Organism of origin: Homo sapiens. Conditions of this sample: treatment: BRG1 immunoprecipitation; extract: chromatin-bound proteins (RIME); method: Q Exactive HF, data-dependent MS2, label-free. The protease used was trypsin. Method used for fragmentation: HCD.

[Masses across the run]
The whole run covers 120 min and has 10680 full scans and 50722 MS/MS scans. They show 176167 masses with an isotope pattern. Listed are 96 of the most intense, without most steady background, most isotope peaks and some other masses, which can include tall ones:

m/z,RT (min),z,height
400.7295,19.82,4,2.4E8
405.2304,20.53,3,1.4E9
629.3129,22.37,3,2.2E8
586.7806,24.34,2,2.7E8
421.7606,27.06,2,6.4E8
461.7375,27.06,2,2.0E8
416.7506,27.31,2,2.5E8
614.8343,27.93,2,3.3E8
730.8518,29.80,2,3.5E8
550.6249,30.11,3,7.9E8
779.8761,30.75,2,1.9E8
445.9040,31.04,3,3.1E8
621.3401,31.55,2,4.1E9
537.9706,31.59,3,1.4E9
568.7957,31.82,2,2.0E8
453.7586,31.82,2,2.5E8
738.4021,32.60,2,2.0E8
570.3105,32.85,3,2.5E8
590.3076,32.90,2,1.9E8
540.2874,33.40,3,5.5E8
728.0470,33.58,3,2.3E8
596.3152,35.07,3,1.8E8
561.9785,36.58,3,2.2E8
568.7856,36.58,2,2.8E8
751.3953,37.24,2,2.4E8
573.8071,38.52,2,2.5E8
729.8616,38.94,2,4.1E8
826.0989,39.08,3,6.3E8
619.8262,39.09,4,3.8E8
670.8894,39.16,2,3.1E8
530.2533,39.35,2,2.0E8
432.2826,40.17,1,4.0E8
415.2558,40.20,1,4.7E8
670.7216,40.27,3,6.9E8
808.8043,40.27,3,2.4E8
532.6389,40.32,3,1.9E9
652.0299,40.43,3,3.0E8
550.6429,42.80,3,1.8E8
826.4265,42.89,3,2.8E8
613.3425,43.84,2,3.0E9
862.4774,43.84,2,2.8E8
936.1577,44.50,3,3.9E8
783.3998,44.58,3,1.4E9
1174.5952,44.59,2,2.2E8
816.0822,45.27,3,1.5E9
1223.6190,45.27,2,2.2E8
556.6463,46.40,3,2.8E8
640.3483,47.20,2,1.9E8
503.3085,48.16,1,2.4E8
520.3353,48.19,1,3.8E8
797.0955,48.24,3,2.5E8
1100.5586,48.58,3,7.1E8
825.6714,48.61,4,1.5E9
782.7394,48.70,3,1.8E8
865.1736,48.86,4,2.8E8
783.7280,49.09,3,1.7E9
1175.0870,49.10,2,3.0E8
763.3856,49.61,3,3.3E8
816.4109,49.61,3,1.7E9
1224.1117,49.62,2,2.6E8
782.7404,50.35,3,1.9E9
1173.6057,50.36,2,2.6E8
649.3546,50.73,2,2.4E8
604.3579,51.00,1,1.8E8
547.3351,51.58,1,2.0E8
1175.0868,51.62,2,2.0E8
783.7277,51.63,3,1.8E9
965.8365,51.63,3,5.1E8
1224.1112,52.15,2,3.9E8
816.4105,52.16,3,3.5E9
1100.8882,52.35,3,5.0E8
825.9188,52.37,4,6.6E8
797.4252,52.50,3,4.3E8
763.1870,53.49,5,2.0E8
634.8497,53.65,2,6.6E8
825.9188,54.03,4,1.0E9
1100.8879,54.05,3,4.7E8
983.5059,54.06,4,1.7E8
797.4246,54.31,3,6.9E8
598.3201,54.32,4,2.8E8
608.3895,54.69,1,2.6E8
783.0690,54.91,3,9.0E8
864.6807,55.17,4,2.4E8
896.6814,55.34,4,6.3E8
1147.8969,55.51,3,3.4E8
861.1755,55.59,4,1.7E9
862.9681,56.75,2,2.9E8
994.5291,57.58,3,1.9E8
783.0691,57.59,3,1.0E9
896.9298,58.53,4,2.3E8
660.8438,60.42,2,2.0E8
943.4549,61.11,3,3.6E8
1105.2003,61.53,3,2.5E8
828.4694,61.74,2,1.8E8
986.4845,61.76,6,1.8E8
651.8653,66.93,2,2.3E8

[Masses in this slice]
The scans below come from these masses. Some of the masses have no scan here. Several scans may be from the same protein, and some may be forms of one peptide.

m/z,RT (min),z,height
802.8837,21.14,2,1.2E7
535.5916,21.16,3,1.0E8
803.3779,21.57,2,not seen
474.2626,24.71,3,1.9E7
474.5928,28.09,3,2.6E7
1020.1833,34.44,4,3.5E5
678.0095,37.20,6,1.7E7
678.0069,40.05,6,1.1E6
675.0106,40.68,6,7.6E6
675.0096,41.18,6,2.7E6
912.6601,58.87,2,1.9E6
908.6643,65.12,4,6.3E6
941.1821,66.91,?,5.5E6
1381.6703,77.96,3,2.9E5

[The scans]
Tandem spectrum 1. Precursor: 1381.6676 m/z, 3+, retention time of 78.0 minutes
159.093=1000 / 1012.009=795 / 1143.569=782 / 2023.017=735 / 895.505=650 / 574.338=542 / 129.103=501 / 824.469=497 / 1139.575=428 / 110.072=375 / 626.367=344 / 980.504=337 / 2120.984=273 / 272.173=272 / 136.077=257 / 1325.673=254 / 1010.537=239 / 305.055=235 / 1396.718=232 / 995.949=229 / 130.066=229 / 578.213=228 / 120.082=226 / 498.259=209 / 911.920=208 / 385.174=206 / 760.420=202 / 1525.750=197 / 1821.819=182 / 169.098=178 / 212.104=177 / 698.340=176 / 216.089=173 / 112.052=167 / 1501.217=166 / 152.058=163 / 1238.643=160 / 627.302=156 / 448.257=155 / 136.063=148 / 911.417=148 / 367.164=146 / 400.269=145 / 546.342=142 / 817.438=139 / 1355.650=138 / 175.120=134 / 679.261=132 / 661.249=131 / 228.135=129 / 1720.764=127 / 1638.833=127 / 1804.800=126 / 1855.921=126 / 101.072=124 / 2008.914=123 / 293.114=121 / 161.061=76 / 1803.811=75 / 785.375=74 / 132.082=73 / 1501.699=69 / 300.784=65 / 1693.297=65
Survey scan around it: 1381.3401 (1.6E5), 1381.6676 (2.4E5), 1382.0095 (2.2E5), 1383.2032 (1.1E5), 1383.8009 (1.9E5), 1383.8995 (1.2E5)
Top candidate: [Gln->pyro-Glu]-QVLLHWGYYPDSYDTWIPASEIEASVEDAPTPEKPR
Est. probability: 0.99
Fragment matches: Q immonium 101.072, H immonium 110.072, Y immonium 136.077, W immonium 159.093, internal PA 169.098, y1 175.120, y2 272.173, internal PASE 385.174, y3 400.269, y8 2+ 448.257, internal PASEI 498.259, a5 546.342, b5 574.338, internal PDSYD 578.213, y5 626.367, internal PASEIE 627.302, internal PDSYDT 679.261, b6 760.420, b7 817.438, y7 824.469, y8 895.505, b15 2+ 911.417, b15 2+ iso1 911.920, b8 980.504, b16-NH3 2+ 995.949, y9 1010.537, y19 2+ 1012.009, y10 1139.575, b9 1143.569, y11 1238.643, y12 1325.673, b11 1355.650, y13 1396.718, y14 1525.750, y15 1638.833, b14 1720.764, b15-H2O 1803.811, b15-NH3 1804.800, b15 1821.819, y19 2023.017, b17 2120.984

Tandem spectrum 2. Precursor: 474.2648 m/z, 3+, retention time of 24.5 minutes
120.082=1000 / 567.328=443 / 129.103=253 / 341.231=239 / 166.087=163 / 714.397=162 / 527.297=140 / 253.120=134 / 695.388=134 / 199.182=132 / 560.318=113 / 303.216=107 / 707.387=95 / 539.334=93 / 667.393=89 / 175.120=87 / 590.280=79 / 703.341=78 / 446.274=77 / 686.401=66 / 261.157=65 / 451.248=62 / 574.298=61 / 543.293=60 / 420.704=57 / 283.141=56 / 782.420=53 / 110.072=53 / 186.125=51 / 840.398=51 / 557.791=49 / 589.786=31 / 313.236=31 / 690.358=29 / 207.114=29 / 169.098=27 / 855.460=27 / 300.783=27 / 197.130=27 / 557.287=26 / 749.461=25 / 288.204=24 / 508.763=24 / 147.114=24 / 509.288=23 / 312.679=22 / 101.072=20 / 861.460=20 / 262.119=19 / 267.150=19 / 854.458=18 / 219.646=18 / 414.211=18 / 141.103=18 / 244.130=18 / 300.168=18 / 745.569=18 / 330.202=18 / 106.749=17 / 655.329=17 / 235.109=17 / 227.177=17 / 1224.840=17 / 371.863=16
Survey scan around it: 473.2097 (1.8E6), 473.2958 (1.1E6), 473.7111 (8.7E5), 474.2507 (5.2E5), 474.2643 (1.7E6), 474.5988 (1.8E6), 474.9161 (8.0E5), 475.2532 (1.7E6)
Top candidate: RALPEFFNGKNK
Est. probability: 0.99
Fragment matches: F immonium 120.082, y1-H2O 129.103, y1 147.114, internal GK 186.125, b4 2+ 219.646, y2-NH3 244.130, y2 261.157, internal FN 262.119, internal NGK 300.168, a3 313.236, b3 341.231, internal NGKN 414.211, y4 446.274, a5 539.334, y5-NH3 543.293, y5 560.318, b5 567.328, a6 686.401, y6-NH3 690.358, y6 707.387, b6 714.397, y7 854.458, b7 861.460

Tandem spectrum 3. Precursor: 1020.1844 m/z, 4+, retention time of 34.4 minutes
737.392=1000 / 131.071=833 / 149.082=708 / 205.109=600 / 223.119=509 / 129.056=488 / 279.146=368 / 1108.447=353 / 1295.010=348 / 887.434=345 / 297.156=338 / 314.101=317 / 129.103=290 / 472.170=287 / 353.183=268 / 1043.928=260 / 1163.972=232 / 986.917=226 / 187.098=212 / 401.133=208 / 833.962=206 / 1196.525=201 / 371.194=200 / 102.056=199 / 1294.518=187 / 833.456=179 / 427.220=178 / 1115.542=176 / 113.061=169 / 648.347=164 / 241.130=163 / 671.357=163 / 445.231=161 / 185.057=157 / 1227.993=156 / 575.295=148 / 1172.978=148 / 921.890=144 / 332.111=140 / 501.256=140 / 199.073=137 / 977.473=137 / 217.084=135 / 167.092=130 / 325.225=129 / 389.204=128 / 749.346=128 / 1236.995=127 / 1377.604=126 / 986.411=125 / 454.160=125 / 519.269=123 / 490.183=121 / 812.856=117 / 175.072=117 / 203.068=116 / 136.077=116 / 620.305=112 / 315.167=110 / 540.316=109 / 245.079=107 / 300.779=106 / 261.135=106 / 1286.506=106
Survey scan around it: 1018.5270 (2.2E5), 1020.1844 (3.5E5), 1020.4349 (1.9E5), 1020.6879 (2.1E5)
Top candidate: DSESAPVKGGTMTDLDEQEDESMETTGKDEDENSTGNK as its M+1 isotope
Est. probability: 0.85
Fragment matches: E immonium 102.056, y1-H2O 129.103, a2 175.072, b2-H2O 185.057, b2 203.068, b3-H2O 314.101, internal PVK 325.225, b3 332.111, b4-H2O 401.133, b5-H2O 472.170, b5 490.183, internal PVKGGT 540.316, y6 620.305, y7 749.346, y15 2+ 812.856, y17 2+ 921.890, y18 2+ 986.411, y18 2+ iso1 986.917, y19 2+ 1043.928, y10 1108.447, y21-NH3 2+ 1163.972, y33 3+ 1196.525, y22-H2O 2+ 1227.993, y22 2+ 1236.995, y23 2+ 1294.518, y23 2+ iso1 1295.010, y13-NH3 1377.604

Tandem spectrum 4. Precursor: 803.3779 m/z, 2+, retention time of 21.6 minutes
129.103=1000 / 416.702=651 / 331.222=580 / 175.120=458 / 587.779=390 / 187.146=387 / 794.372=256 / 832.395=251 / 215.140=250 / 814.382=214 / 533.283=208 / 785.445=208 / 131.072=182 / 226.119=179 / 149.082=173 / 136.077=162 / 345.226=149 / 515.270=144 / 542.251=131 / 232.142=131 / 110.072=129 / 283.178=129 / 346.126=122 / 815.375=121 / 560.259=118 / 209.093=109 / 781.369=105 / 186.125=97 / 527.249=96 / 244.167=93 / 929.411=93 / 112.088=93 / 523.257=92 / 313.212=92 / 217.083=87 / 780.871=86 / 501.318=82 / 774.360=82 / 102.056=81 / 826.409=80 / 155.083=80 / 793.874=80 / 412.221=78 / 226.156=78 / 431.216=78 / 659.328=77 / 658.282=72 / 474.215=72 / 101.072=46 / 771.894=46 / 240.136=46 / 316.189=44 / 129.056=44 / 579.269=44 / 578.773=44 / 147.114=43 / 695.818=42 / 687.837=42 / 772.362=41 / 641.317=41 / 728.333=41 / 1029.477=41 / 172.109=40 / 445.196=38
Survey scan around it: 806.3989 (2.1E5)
Top candidate: TLTDEVNSPDSDRR as its M+1 isotope
Est. probability: 0.75
Lower-ranked matches: TLTDEVN[Deamidated]SPDSDRR (0.15)
A deamidated peptide is hard to tell from a heavier isotope of the unmodified one.
Fragment matches under the best match: E immonium 102.056, R-NH3 immonium 112.088, y1 175.120, a2 187.146, b2 215.140, internal TD 217.083, y2-H2O 313.212, b3 316.189, y2 331.222, internal TDE 346.126, y7 2+ 416.702, b4 431.216, internal TDEV 445.196, y4-H2O 515.270, y9 2+ 523.257, y4 533.283, b5-H2O 542.251, b5 560.259, y10-H2O 2+ 578.773, y10-NH3 2+ 579.269, y10 2+ 587.779, b6-H2O 641.317, b6 659.328, y12 2+ 695.818, y6-NH3 728.333, parent-H2O 2+ 793.874, parent-NH3 2+ 794.372, y7-H2O 814.382, y7-NH3 815.375, y7 832.395, y8-NH3 929.411

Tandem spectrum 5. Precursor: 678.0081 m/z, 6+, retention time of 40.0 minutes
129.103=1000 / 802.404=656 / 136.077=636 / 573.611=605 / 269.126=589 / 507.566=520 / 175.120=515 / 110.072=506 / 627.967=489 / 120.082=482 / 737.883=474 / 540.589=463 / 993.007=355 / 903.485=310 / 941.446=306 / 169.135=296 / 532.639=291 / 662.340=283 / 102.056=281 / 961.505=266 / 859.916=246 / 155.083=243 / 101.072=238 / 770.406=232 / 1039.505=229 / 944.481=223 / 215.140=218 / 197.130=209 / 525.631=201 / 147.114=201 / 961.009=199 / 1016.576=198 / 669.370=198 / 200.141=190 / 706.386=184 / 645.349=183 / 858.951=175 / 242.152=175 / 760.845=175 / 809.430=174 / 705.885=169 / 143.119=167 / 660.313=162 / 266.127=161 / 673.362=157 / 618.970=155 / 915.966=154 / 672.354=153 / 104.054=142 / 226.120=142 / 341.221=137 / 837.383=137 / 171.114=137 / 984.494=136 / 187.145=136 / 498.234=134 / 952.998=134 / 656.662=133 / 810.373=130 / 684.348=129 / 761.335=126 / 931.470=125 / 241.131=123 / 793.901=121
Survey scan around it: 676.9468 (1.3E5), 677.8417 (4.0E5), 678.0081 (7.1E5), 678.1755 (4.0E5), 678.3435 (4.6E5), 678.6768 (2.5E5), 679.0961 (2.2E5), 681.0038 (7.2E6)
Top candidate: HQGTVTEDKN[Deamidated]NASHVVYPVPGNLEEEEWVRPVM[Oxidation]KR as its M+1 isotope
Est. probability: 0.50
Lower-ranked matches: HQGTVTEDKNN[Deamidated]ASHVVYPVPGNLEEEEWVRPVM[Oxidation]KR as its M+1 isotope (0.40)
Fragment matches under the best match: Q immonium 101.072, E immonium 102.056, M immonium 104.054, H immonium 110.072, Y immonium 136.077, internal PG 155.083, internal PV-CO 169.135, y1 175.120, internal PV 197.130, b2 266.127, internal PGN 269.126, b14 3+ 507.566, b15 3+ 540.589, b16 3+ 573.611, b17 3+ 627.967, b18 3+ 660.313, y16 3+ 662.340, y10 2+ 673.362, y11-CH4SO 2+ 705.885, y11-CH4SO 2+ iso1 706.386, y11 2+ 737.883, b14 2+ 760.845, y12-CH4SO 2+ 770.406, y12 2+ 802.404, b15 2+ 810.373, y13 2+ 858.951, b16 2+ 859.916, y14 2+ 915.966, b17 2+ 941.446, y15 2+ 944.481, y16-CH4SO 2+ 961.009, y16-CH4SO 2+ iso1 961.505, y16 2+ 993.007, b19 2+ 1039.505

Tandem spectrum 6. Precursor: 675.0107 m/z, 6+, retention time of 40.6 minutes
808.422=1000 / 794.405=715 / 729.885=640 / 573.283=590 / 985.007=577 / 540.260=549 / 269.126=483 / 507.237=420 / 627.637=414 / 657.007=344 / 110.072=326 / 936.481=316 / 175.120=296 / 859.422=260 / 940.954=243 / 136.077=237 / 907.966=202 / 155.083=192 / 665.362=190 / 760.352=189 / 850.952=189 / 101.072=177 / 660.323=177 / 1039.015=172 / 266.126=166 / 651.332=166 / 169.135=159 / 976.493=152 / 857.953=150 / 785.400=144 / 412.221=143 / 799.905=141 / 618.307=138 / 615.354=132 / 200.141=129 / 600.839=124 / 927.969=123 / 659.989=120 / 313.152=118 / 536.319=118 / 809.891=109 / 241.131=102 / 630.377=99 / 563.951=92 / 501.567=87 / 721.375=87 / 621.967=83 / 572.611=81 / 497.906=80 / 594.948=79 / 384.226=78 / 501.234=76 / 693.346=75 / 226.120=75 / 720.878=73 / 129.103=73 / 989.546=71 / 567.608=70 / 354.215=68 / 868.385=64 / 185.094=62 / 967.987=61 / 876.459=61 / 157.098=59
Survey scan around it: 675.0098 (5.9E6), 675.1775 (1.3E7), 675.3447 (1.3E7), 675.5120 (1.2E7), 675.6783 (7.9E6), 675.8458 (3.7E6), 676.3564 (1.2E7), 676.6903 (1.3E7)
Top candidate: HQGTVTEDKNNASHVVYPVPGNLEEEEWVRPVMKR
Est. probability: 0.99
Fragment matches: Q immonium 101.072, H immonium 110.072, Y immonium 136.077, internal PG 155.083, y1 175.120, b2 266.126, internal PGN 269.126, b14 3+ 507.237, y8 2+ 536.319, b15 3+ 540.260, b16 3+ 573.283, y9 2+ 600.839, b17 3+ 627.637, y5 630.377, y16 3+ 657.007, b18 3+ 659.989, b18 3+ iso1 660.323, y10 2+ 665.362, y11-H2O 2+ 720.878, y11-NH3 2+ 721.375, y11 2+ 729.885, b14 2+ 760.352, y12-H2O 2+ 785.400, y12 2+ 794.405, b15 2+ 809.891, y13 2+ 850.952, b16 2+ 859.422, b8 868.385, y14 2+ 907.966, y15-NH3 2+ 927.969, y15 2+ 936.481, b17 2+ 940.954, y16-NH3 2+ 976.493, y16 2+ 985.007, b19 2+ 1039.015

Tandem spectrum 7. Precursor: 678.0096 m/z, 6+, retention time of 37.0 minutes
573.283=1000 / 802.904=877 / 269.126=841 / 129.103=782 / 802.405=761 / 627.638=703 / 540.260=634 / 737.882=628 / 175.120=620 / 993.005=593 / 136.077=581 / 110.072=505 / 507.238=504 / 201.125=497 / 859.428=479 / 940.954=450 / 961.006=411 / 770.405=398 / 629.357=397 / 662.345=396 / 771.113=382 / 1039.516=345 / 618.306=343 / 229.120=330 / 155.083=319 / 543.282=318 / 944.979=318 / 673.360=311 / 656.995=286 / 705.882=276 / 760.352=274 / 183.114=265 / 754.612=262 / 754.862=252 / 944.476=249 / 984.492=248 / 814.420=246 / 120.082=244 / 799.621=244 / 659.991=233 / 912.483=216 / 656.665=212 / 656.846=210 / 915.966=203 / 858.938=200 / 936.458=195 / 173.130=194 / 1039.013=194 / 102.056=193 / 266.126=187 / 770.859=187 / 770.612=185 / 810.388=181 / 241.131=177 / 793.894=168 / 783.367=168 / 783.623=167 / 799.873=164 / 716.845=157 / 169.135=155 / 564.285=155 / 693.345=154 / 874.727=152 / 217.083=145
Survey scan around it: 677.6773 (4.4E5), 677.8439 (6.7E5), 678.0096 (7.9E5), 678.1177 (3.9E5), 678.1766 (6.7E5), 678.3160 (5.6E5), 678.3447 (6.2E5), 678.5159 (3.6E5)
Top candidate: HQGTVTEDKNNASHVVYPVPGNLEEEEWVRPVM[Oxidation]KR as its M+2 isotope
Est. probability: 0.85
Fragment matches: E immonium 102.056, H immonium 110.072, Y immonium 136.077, internal PG 155.083, internal TV-CO 173.130, y1 175.120, internal TV-H2O 183.114, internal TV 201.125, b2 266.126, internal PGN 269.126, b14 3+ 507.238, b15 3+ 540.260, b16 3+ 573.283, b17 3+ 627.638, b18 3+ 659.991, y16 3+ 662.345, y10 2+ 673.360, y11-CH4SO 2+ 705.882, y11 2+ 737.882, b14 2+ 760.352, y12-CH4SO 2+ 770.405, y12-NH3 2+ 793.894, y12 2+ 802.405, y12 2+ iso1 802.904, y13 2+ 858.938, b16 2+ 859.428, y15-CH4SO 2+ 912.483, y14 2+ 915.966, b17 2+ 940.954, y15 2+ 944.476, y15 2+ iso1 944.979, y16-CH4SO 2+ 961.006, y16 2+ 993.005, b19 2+ 1039.013, b19 2+ iso1 1039.516

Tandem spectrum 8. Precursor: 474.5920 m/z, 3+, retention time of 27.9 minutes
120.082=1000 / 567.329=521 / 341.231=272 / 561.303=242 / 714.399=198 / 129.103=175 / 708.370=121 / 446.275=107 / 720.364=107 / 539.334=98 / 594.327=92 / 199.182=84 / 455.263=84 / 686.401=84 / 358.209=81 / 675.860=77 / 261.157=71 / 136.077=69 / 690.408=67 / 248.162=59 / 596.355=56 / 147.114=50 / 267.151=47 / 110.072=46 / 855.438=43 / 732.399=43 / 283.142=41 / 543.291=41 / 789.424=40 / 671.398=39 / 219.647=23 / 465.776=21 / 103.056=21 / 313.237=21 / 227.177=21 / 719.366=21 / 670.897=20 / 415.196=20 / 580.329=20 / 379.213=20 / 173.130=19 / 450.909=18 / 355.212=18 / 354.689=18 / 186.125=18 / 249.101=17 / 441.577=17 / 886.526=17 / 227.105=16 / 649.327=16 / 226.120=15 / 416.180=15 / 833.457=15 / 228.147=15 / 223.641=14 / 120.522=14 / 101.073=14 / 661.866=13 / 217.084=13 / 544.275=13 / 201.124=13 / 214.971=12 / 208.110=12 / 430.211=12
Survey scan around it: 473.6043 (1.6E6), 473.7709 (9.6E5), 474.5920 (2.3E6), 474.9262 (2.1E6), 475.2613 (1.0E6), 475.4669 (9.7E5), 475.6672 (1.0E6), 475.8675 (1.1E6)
Relative to scan 2, the neutral mass is about 0.98 Da heavier. Recurring here: scan 2's b3, b4 2+, b5, b6, y1, y2 and y4. Shifted by that mass: scan 2's y5 to 561.303, y6 to 708.370, y7 to 855.438.
Top candidate: RALPEFFN[Deamidated]GKNK
Est. probability: 0.99
Fragment matches: F immonium 120.082, y1-H2O 129.103, y1 147.114, internal GK 186.125, b4 2+ 219.647, y4 2+ 223.641, internal PE 227.105, b2 228.147, y2 261.157, a3 313.237, b3 341.231, y6 2+ 354.689, internal N[Deamidated]GKN 415.196, y4 446.275, a5 539.334, y5-NH3 544.275, y5 561.303, b5 567.329, a6 686.401, y6 708.370, b6 714.399, y7 855.438

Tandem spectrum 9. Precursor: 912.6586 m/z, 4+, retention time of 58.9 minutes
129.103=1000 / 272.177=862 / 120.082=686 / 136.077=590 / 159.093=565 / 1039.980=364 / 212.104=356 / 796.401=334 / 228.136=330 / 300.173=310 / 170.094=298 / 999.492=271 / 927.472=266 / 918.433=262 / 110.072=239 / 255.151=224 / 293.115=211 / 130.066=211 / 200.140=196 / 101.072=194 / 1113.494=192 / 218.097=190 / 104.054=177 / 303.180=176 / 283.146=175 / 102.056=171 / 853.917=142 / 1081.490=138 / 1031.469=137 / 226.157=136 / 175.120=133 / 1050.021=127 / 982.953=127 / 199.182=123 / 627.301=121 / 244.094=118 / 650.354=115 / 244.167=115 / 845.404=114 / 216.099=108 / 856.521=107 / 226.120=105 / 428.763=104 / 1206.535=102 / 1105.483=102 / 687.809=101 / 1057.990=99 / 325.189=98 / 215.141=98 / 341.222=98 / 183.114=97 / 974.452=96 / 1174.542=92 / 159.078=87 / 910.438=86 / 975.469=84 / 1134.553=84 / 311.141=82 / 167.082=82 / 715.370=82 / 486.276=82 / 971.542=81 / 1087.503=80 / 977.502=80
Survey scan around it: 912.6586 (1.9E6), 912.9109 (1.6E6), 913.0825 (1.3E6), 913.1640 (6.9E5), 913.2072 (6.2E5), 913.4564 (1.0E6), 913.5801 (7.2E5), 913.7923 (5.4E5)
Top candidate: WILDTDTFNEWM[Oxidation]NEEDYEVNDDKNPVSRR as its M+1 isotope
Est. probability: 0.50
Lower-ranked matches: WILDTDTFN[Deamidated]EWM[Oxidation]NEEDYEVNDDKNPVSRR (0.40)
A deamidated peptide is hard to tell from a heavier isotope of the unmodified one.
Fragment matches under the best match: E immonium 102.056, M immonium 104.054, F immonium 120.082, Y immonium 136.077, W immonium 159.093, y1 175.120, internal NP 212.104, internal NE-CO 216.099, internal NE 244.094, a2 272.177, internal YE 293.115, b2 300.173, y7 2+ 428.763, y8 2+ 486.276, y11 2+ 650.354, y13 2+ 796.401, b7 845.404, y14 2+ 853.917, y7 856.521, y15 2+ 918.433, y8 971.542, b8-H2O 974.452, y16 2+ 982.953, y17-NH3 2+ 1031.469, y17 2+ 1039.980, y18 2+ 1113.494, y19-CH4SO 2+ 1174.542, y19 2+ 1206.535

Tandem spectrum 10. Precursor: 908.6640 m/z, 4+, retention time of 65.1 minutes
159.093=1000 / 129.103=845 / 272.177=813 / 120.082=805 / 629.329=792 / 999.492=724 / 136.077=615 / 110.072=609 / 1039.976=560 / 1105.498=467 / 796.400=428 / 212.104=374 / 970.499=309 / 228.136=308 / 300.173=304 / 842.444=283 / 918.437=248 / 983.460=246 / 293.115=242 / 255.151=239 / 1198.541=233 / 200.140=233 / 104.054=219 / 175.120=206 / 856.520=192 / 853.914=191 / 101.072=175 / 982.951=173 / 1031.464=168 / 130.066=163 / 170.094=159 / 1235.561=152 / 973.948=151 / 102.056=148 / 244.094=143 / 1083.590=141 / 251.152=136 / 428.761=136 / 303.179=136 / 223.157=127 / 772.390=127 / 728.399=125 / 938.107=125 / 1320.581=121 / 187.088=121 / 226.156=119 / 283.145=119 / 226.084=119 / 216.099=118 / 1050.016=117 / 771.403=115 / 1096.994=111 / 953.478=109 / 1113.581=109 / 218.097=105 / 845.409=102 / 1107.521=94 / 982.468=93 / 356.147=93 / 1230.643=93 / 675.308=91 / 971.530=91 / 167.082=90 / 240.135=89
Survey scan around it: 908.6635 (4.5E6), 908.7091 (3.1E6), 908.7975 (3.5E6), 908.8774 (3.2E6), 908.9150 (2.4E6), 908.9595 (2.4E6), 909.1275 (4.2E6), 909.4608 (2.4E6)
Top candidate: WILDTDTFNEWMNEEDYEVNDDKNPVSRR as its M+1 isotope
Est. probability: 0.70
Lower-ranked matches: WILDTDTFN[Deamidated]EWMNEEDYEVNDDKNPVSRR (0.20)
A deamidated peptide is hard to tell from a heavier isotope of the unmodified one.
Fragment matches under the best match: E immonium 102.056, M immonium 104.054, F immonium 120.082, Y immonium 136.077, W immonium 159.093, y1 175.120, internal NP 212.104, internal NE-CO 216.099, internal NE-H2O 226.084, internal NE 244.094, a2 272.177, internal YE 293.115, b2 300.173, y7 2+ 428.761, b5 629.329, y13 2+ 796.400, b7 845.409, y14 2+ 853.914, y7 856.520, y15 2+ 918.437, y16-H2O 2+ 973.948, y16 2+ 982.951, y16 2+ iso1 983.460, y17-NH3 2+ 1031.464, y17 2+ 1039.976, y18-NH3 2+ 1096.994, y18 2+ 1105.498, y19 2+ 1198.541, b10 1235.561

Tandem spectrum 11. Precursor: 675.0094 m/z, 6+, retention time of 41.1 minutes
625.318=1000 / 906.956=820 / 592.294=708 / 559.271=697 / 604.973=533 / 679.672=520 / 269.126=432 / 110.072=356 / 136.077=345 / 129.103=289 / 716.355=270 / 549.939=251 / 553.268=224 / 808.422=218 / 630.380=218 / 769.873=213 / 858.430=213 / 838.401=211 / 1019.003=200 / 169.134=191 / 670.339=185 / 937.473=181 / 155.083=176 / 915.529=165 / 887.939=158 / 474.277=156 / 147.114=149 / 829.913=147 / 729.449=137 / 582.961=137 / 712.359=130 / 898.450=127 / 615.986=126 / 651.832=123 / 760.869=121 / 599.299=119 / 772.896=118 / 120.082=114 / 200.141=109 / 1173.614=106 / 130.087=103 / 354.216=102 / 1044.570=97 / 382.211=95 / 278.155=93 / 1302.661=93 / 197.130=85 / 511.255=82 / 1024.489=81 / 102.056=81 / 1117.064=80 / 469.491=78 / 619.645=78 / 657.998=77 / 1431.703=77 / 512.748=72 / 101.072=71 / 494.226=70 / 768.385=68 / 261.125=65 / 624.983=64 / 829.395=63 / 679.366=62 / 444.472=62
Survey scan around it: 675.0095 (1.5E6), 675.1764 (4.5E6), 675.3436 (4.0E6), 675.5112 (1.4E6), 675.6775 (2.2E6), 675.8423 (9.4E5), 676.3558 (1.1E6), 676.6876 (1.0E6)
Top candidate: RHQGTVTEDKNNASHVVYPVPGNLEEEEWVRPVMK
Est. probability: 0.99
Fragment matches: Q immonium 101.072, E immonium 102.056, H immonium 110.072, y1-H2O 129.103, y1-NH3 130.087, Y immonium 136.077, y1 147.114, internal PG 155.083, internal PV-CO 169.134, internal PV 197.130, y2-NH3 261.125, internal PGN 269.126, y2 278.155, internal PGNL 382.211, y4 474.277, internal PGNLE 511.255, b9 2+ 512.748, b15 3+ 559.271, b16 3+ 592.294, y15 3+ 604.973, b17 3+ 625.318, y5 630.380, y10 2+ 651.832, b6 679.366, b18 3+ 679.672, y11 2+ 716.355, y6 729.449, b14-H2O 2+ 760.869, b14 2+ 769.873, y12 2+ 772.896, b15-H2O 2+ 829.395, y13 2+ 829.913, b15 2+ 838.401, y14 2+ 858.430, b16 2+ 887.939, y15-NH3 2+ 898.450, y15 2+ 906.956, y7 915.529, b17 2+ 937.473, b18 2+ 1019.003, b9 1024.489, y8 1044.570, b20 2+ 1117.064, y9 1173.614, y10 1302.661, y11 1431.703

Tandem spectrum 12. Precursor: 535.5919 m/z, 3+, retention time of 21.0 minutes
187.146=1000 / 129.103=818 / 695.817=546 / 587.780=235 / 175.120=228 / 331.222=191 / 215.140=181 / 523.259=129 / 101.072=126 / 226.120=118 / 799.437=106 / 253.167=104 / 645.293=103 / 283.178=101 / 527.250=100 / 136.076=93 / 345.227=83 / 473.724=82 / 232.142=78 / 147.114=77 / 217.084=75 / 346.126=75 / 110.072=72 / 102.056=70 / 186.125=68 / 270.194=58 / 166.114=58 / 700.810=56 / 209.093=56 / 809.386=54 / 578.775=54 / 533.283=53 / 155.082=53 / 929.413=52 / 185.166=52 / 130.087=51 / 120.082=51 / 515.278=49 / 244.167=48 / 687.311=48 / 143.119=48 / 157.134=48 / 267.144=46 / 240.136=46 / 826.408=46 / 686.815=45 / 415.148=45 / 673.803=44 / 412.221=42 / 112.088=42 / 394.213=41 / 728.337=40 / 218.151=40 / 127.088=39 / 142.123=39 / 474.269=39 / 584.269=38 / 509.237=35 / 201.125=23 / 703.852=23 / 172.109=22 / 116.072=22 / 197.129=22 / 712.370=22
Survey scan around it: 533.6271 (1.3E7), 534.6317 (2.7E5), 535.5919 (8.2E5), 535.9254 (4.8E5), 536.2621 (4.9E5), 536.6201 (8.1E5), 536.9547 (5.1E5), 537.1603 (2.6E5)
Top candidate: TLTDEVNSPDSDRR
Est. probability: 0.99
Fragment matches: E immonium 102.056, R-NH3 immonium 112.088, y2 2+ 166.114, y1 175.120, a2 187.146, b2-H2O 197.129, b2 215.140, internal TD 217.084, y4 2+ 267.144, y2 331.222, internal TDE 346.126, internal PDSD 415.148, y8 2+ 473.724, y9 2+ 523.259, y4 533.283, y10-H2O 2+ 578.775, y10 2+ 587.780, y11 2+ 645.293, y12-H2O 2+ 686.815, y12-H2O 2+ iso1 687.311, y12 2+ 695.817, y6-NH3 728.337, y8-NH3 929.413

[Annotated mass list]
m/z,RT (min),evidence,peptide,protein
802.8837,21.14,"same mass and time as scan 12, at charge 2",TLTDEVNSPDSDRR,SMARCC2
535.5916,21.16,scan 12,TLTDEVNSPDSDRR,SMARCC2
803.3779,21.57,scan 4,TLTDEVNSPDSDRR as its M+1 isotope (uncertain),SMARCC2
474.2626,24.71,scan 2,RALPEFFNGKNK,SMARCC2 (or a close relative)
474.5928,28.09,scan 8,RALPEFFN[Deamidated]GKNK,SMARCC2 (or a close relative)
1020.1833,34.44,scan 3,DSESAPVKGGTMTDLDEQEDESMETTGKDEDENSTGNK as its M+1 isotope,SMARCC2
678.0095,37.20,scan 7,HQGTVTEDKNNASHVVYPVPGNLEEEEWVRPVM[Oxidation]KR as its M+2 isotope,SMARCC2
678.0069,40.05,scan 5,HQGTVTEDKN[Deamidated]NASHVVYPVPGNLEEEEWVRPVM[Oxidation]KR as its M+1 isotope (uncertain),SMARCC2
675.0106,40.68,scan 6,HQGTVTEDKNNASHVVYPVPGNLEEEEWVRPVMKR,SMARCC2
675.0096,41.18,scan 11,RHQGTVTEDKNNASHVVYPVPGNLEEEEWVRPVMK,SMARCC2
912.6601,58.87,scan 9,WILDTDTFNEWM[Oxidation]NEEDYEVNDDKNPVSRR as its M+1 isotope (uncertain),SMARCC2
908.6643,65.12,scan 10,WILDTDTFNEWMNEEDYEVNDDKNPVSRR as its M+1 isotope (uncertain),SMARCC2
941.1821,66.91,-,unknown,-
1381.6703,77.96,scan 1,[Gln->pyro-Glu]-QVLLHWGYYPDSYDTWIPASEIEASVEDAPTPEKPR,SMARCC2

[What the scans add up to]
- Scans 1, 2, 3, 4, 5, 6, 7, 8, 9, 10, 11 and 12: 7 peptides of SWI/SNF complex subunit SMARCC2 (SMARCC2, Q8TAQ2). These scans cover residues 162-197, 200-235, 241-269, 276-289, 366-403 and 444-455 of its 1214 residues. 1 of the peptides could also come from a close relative.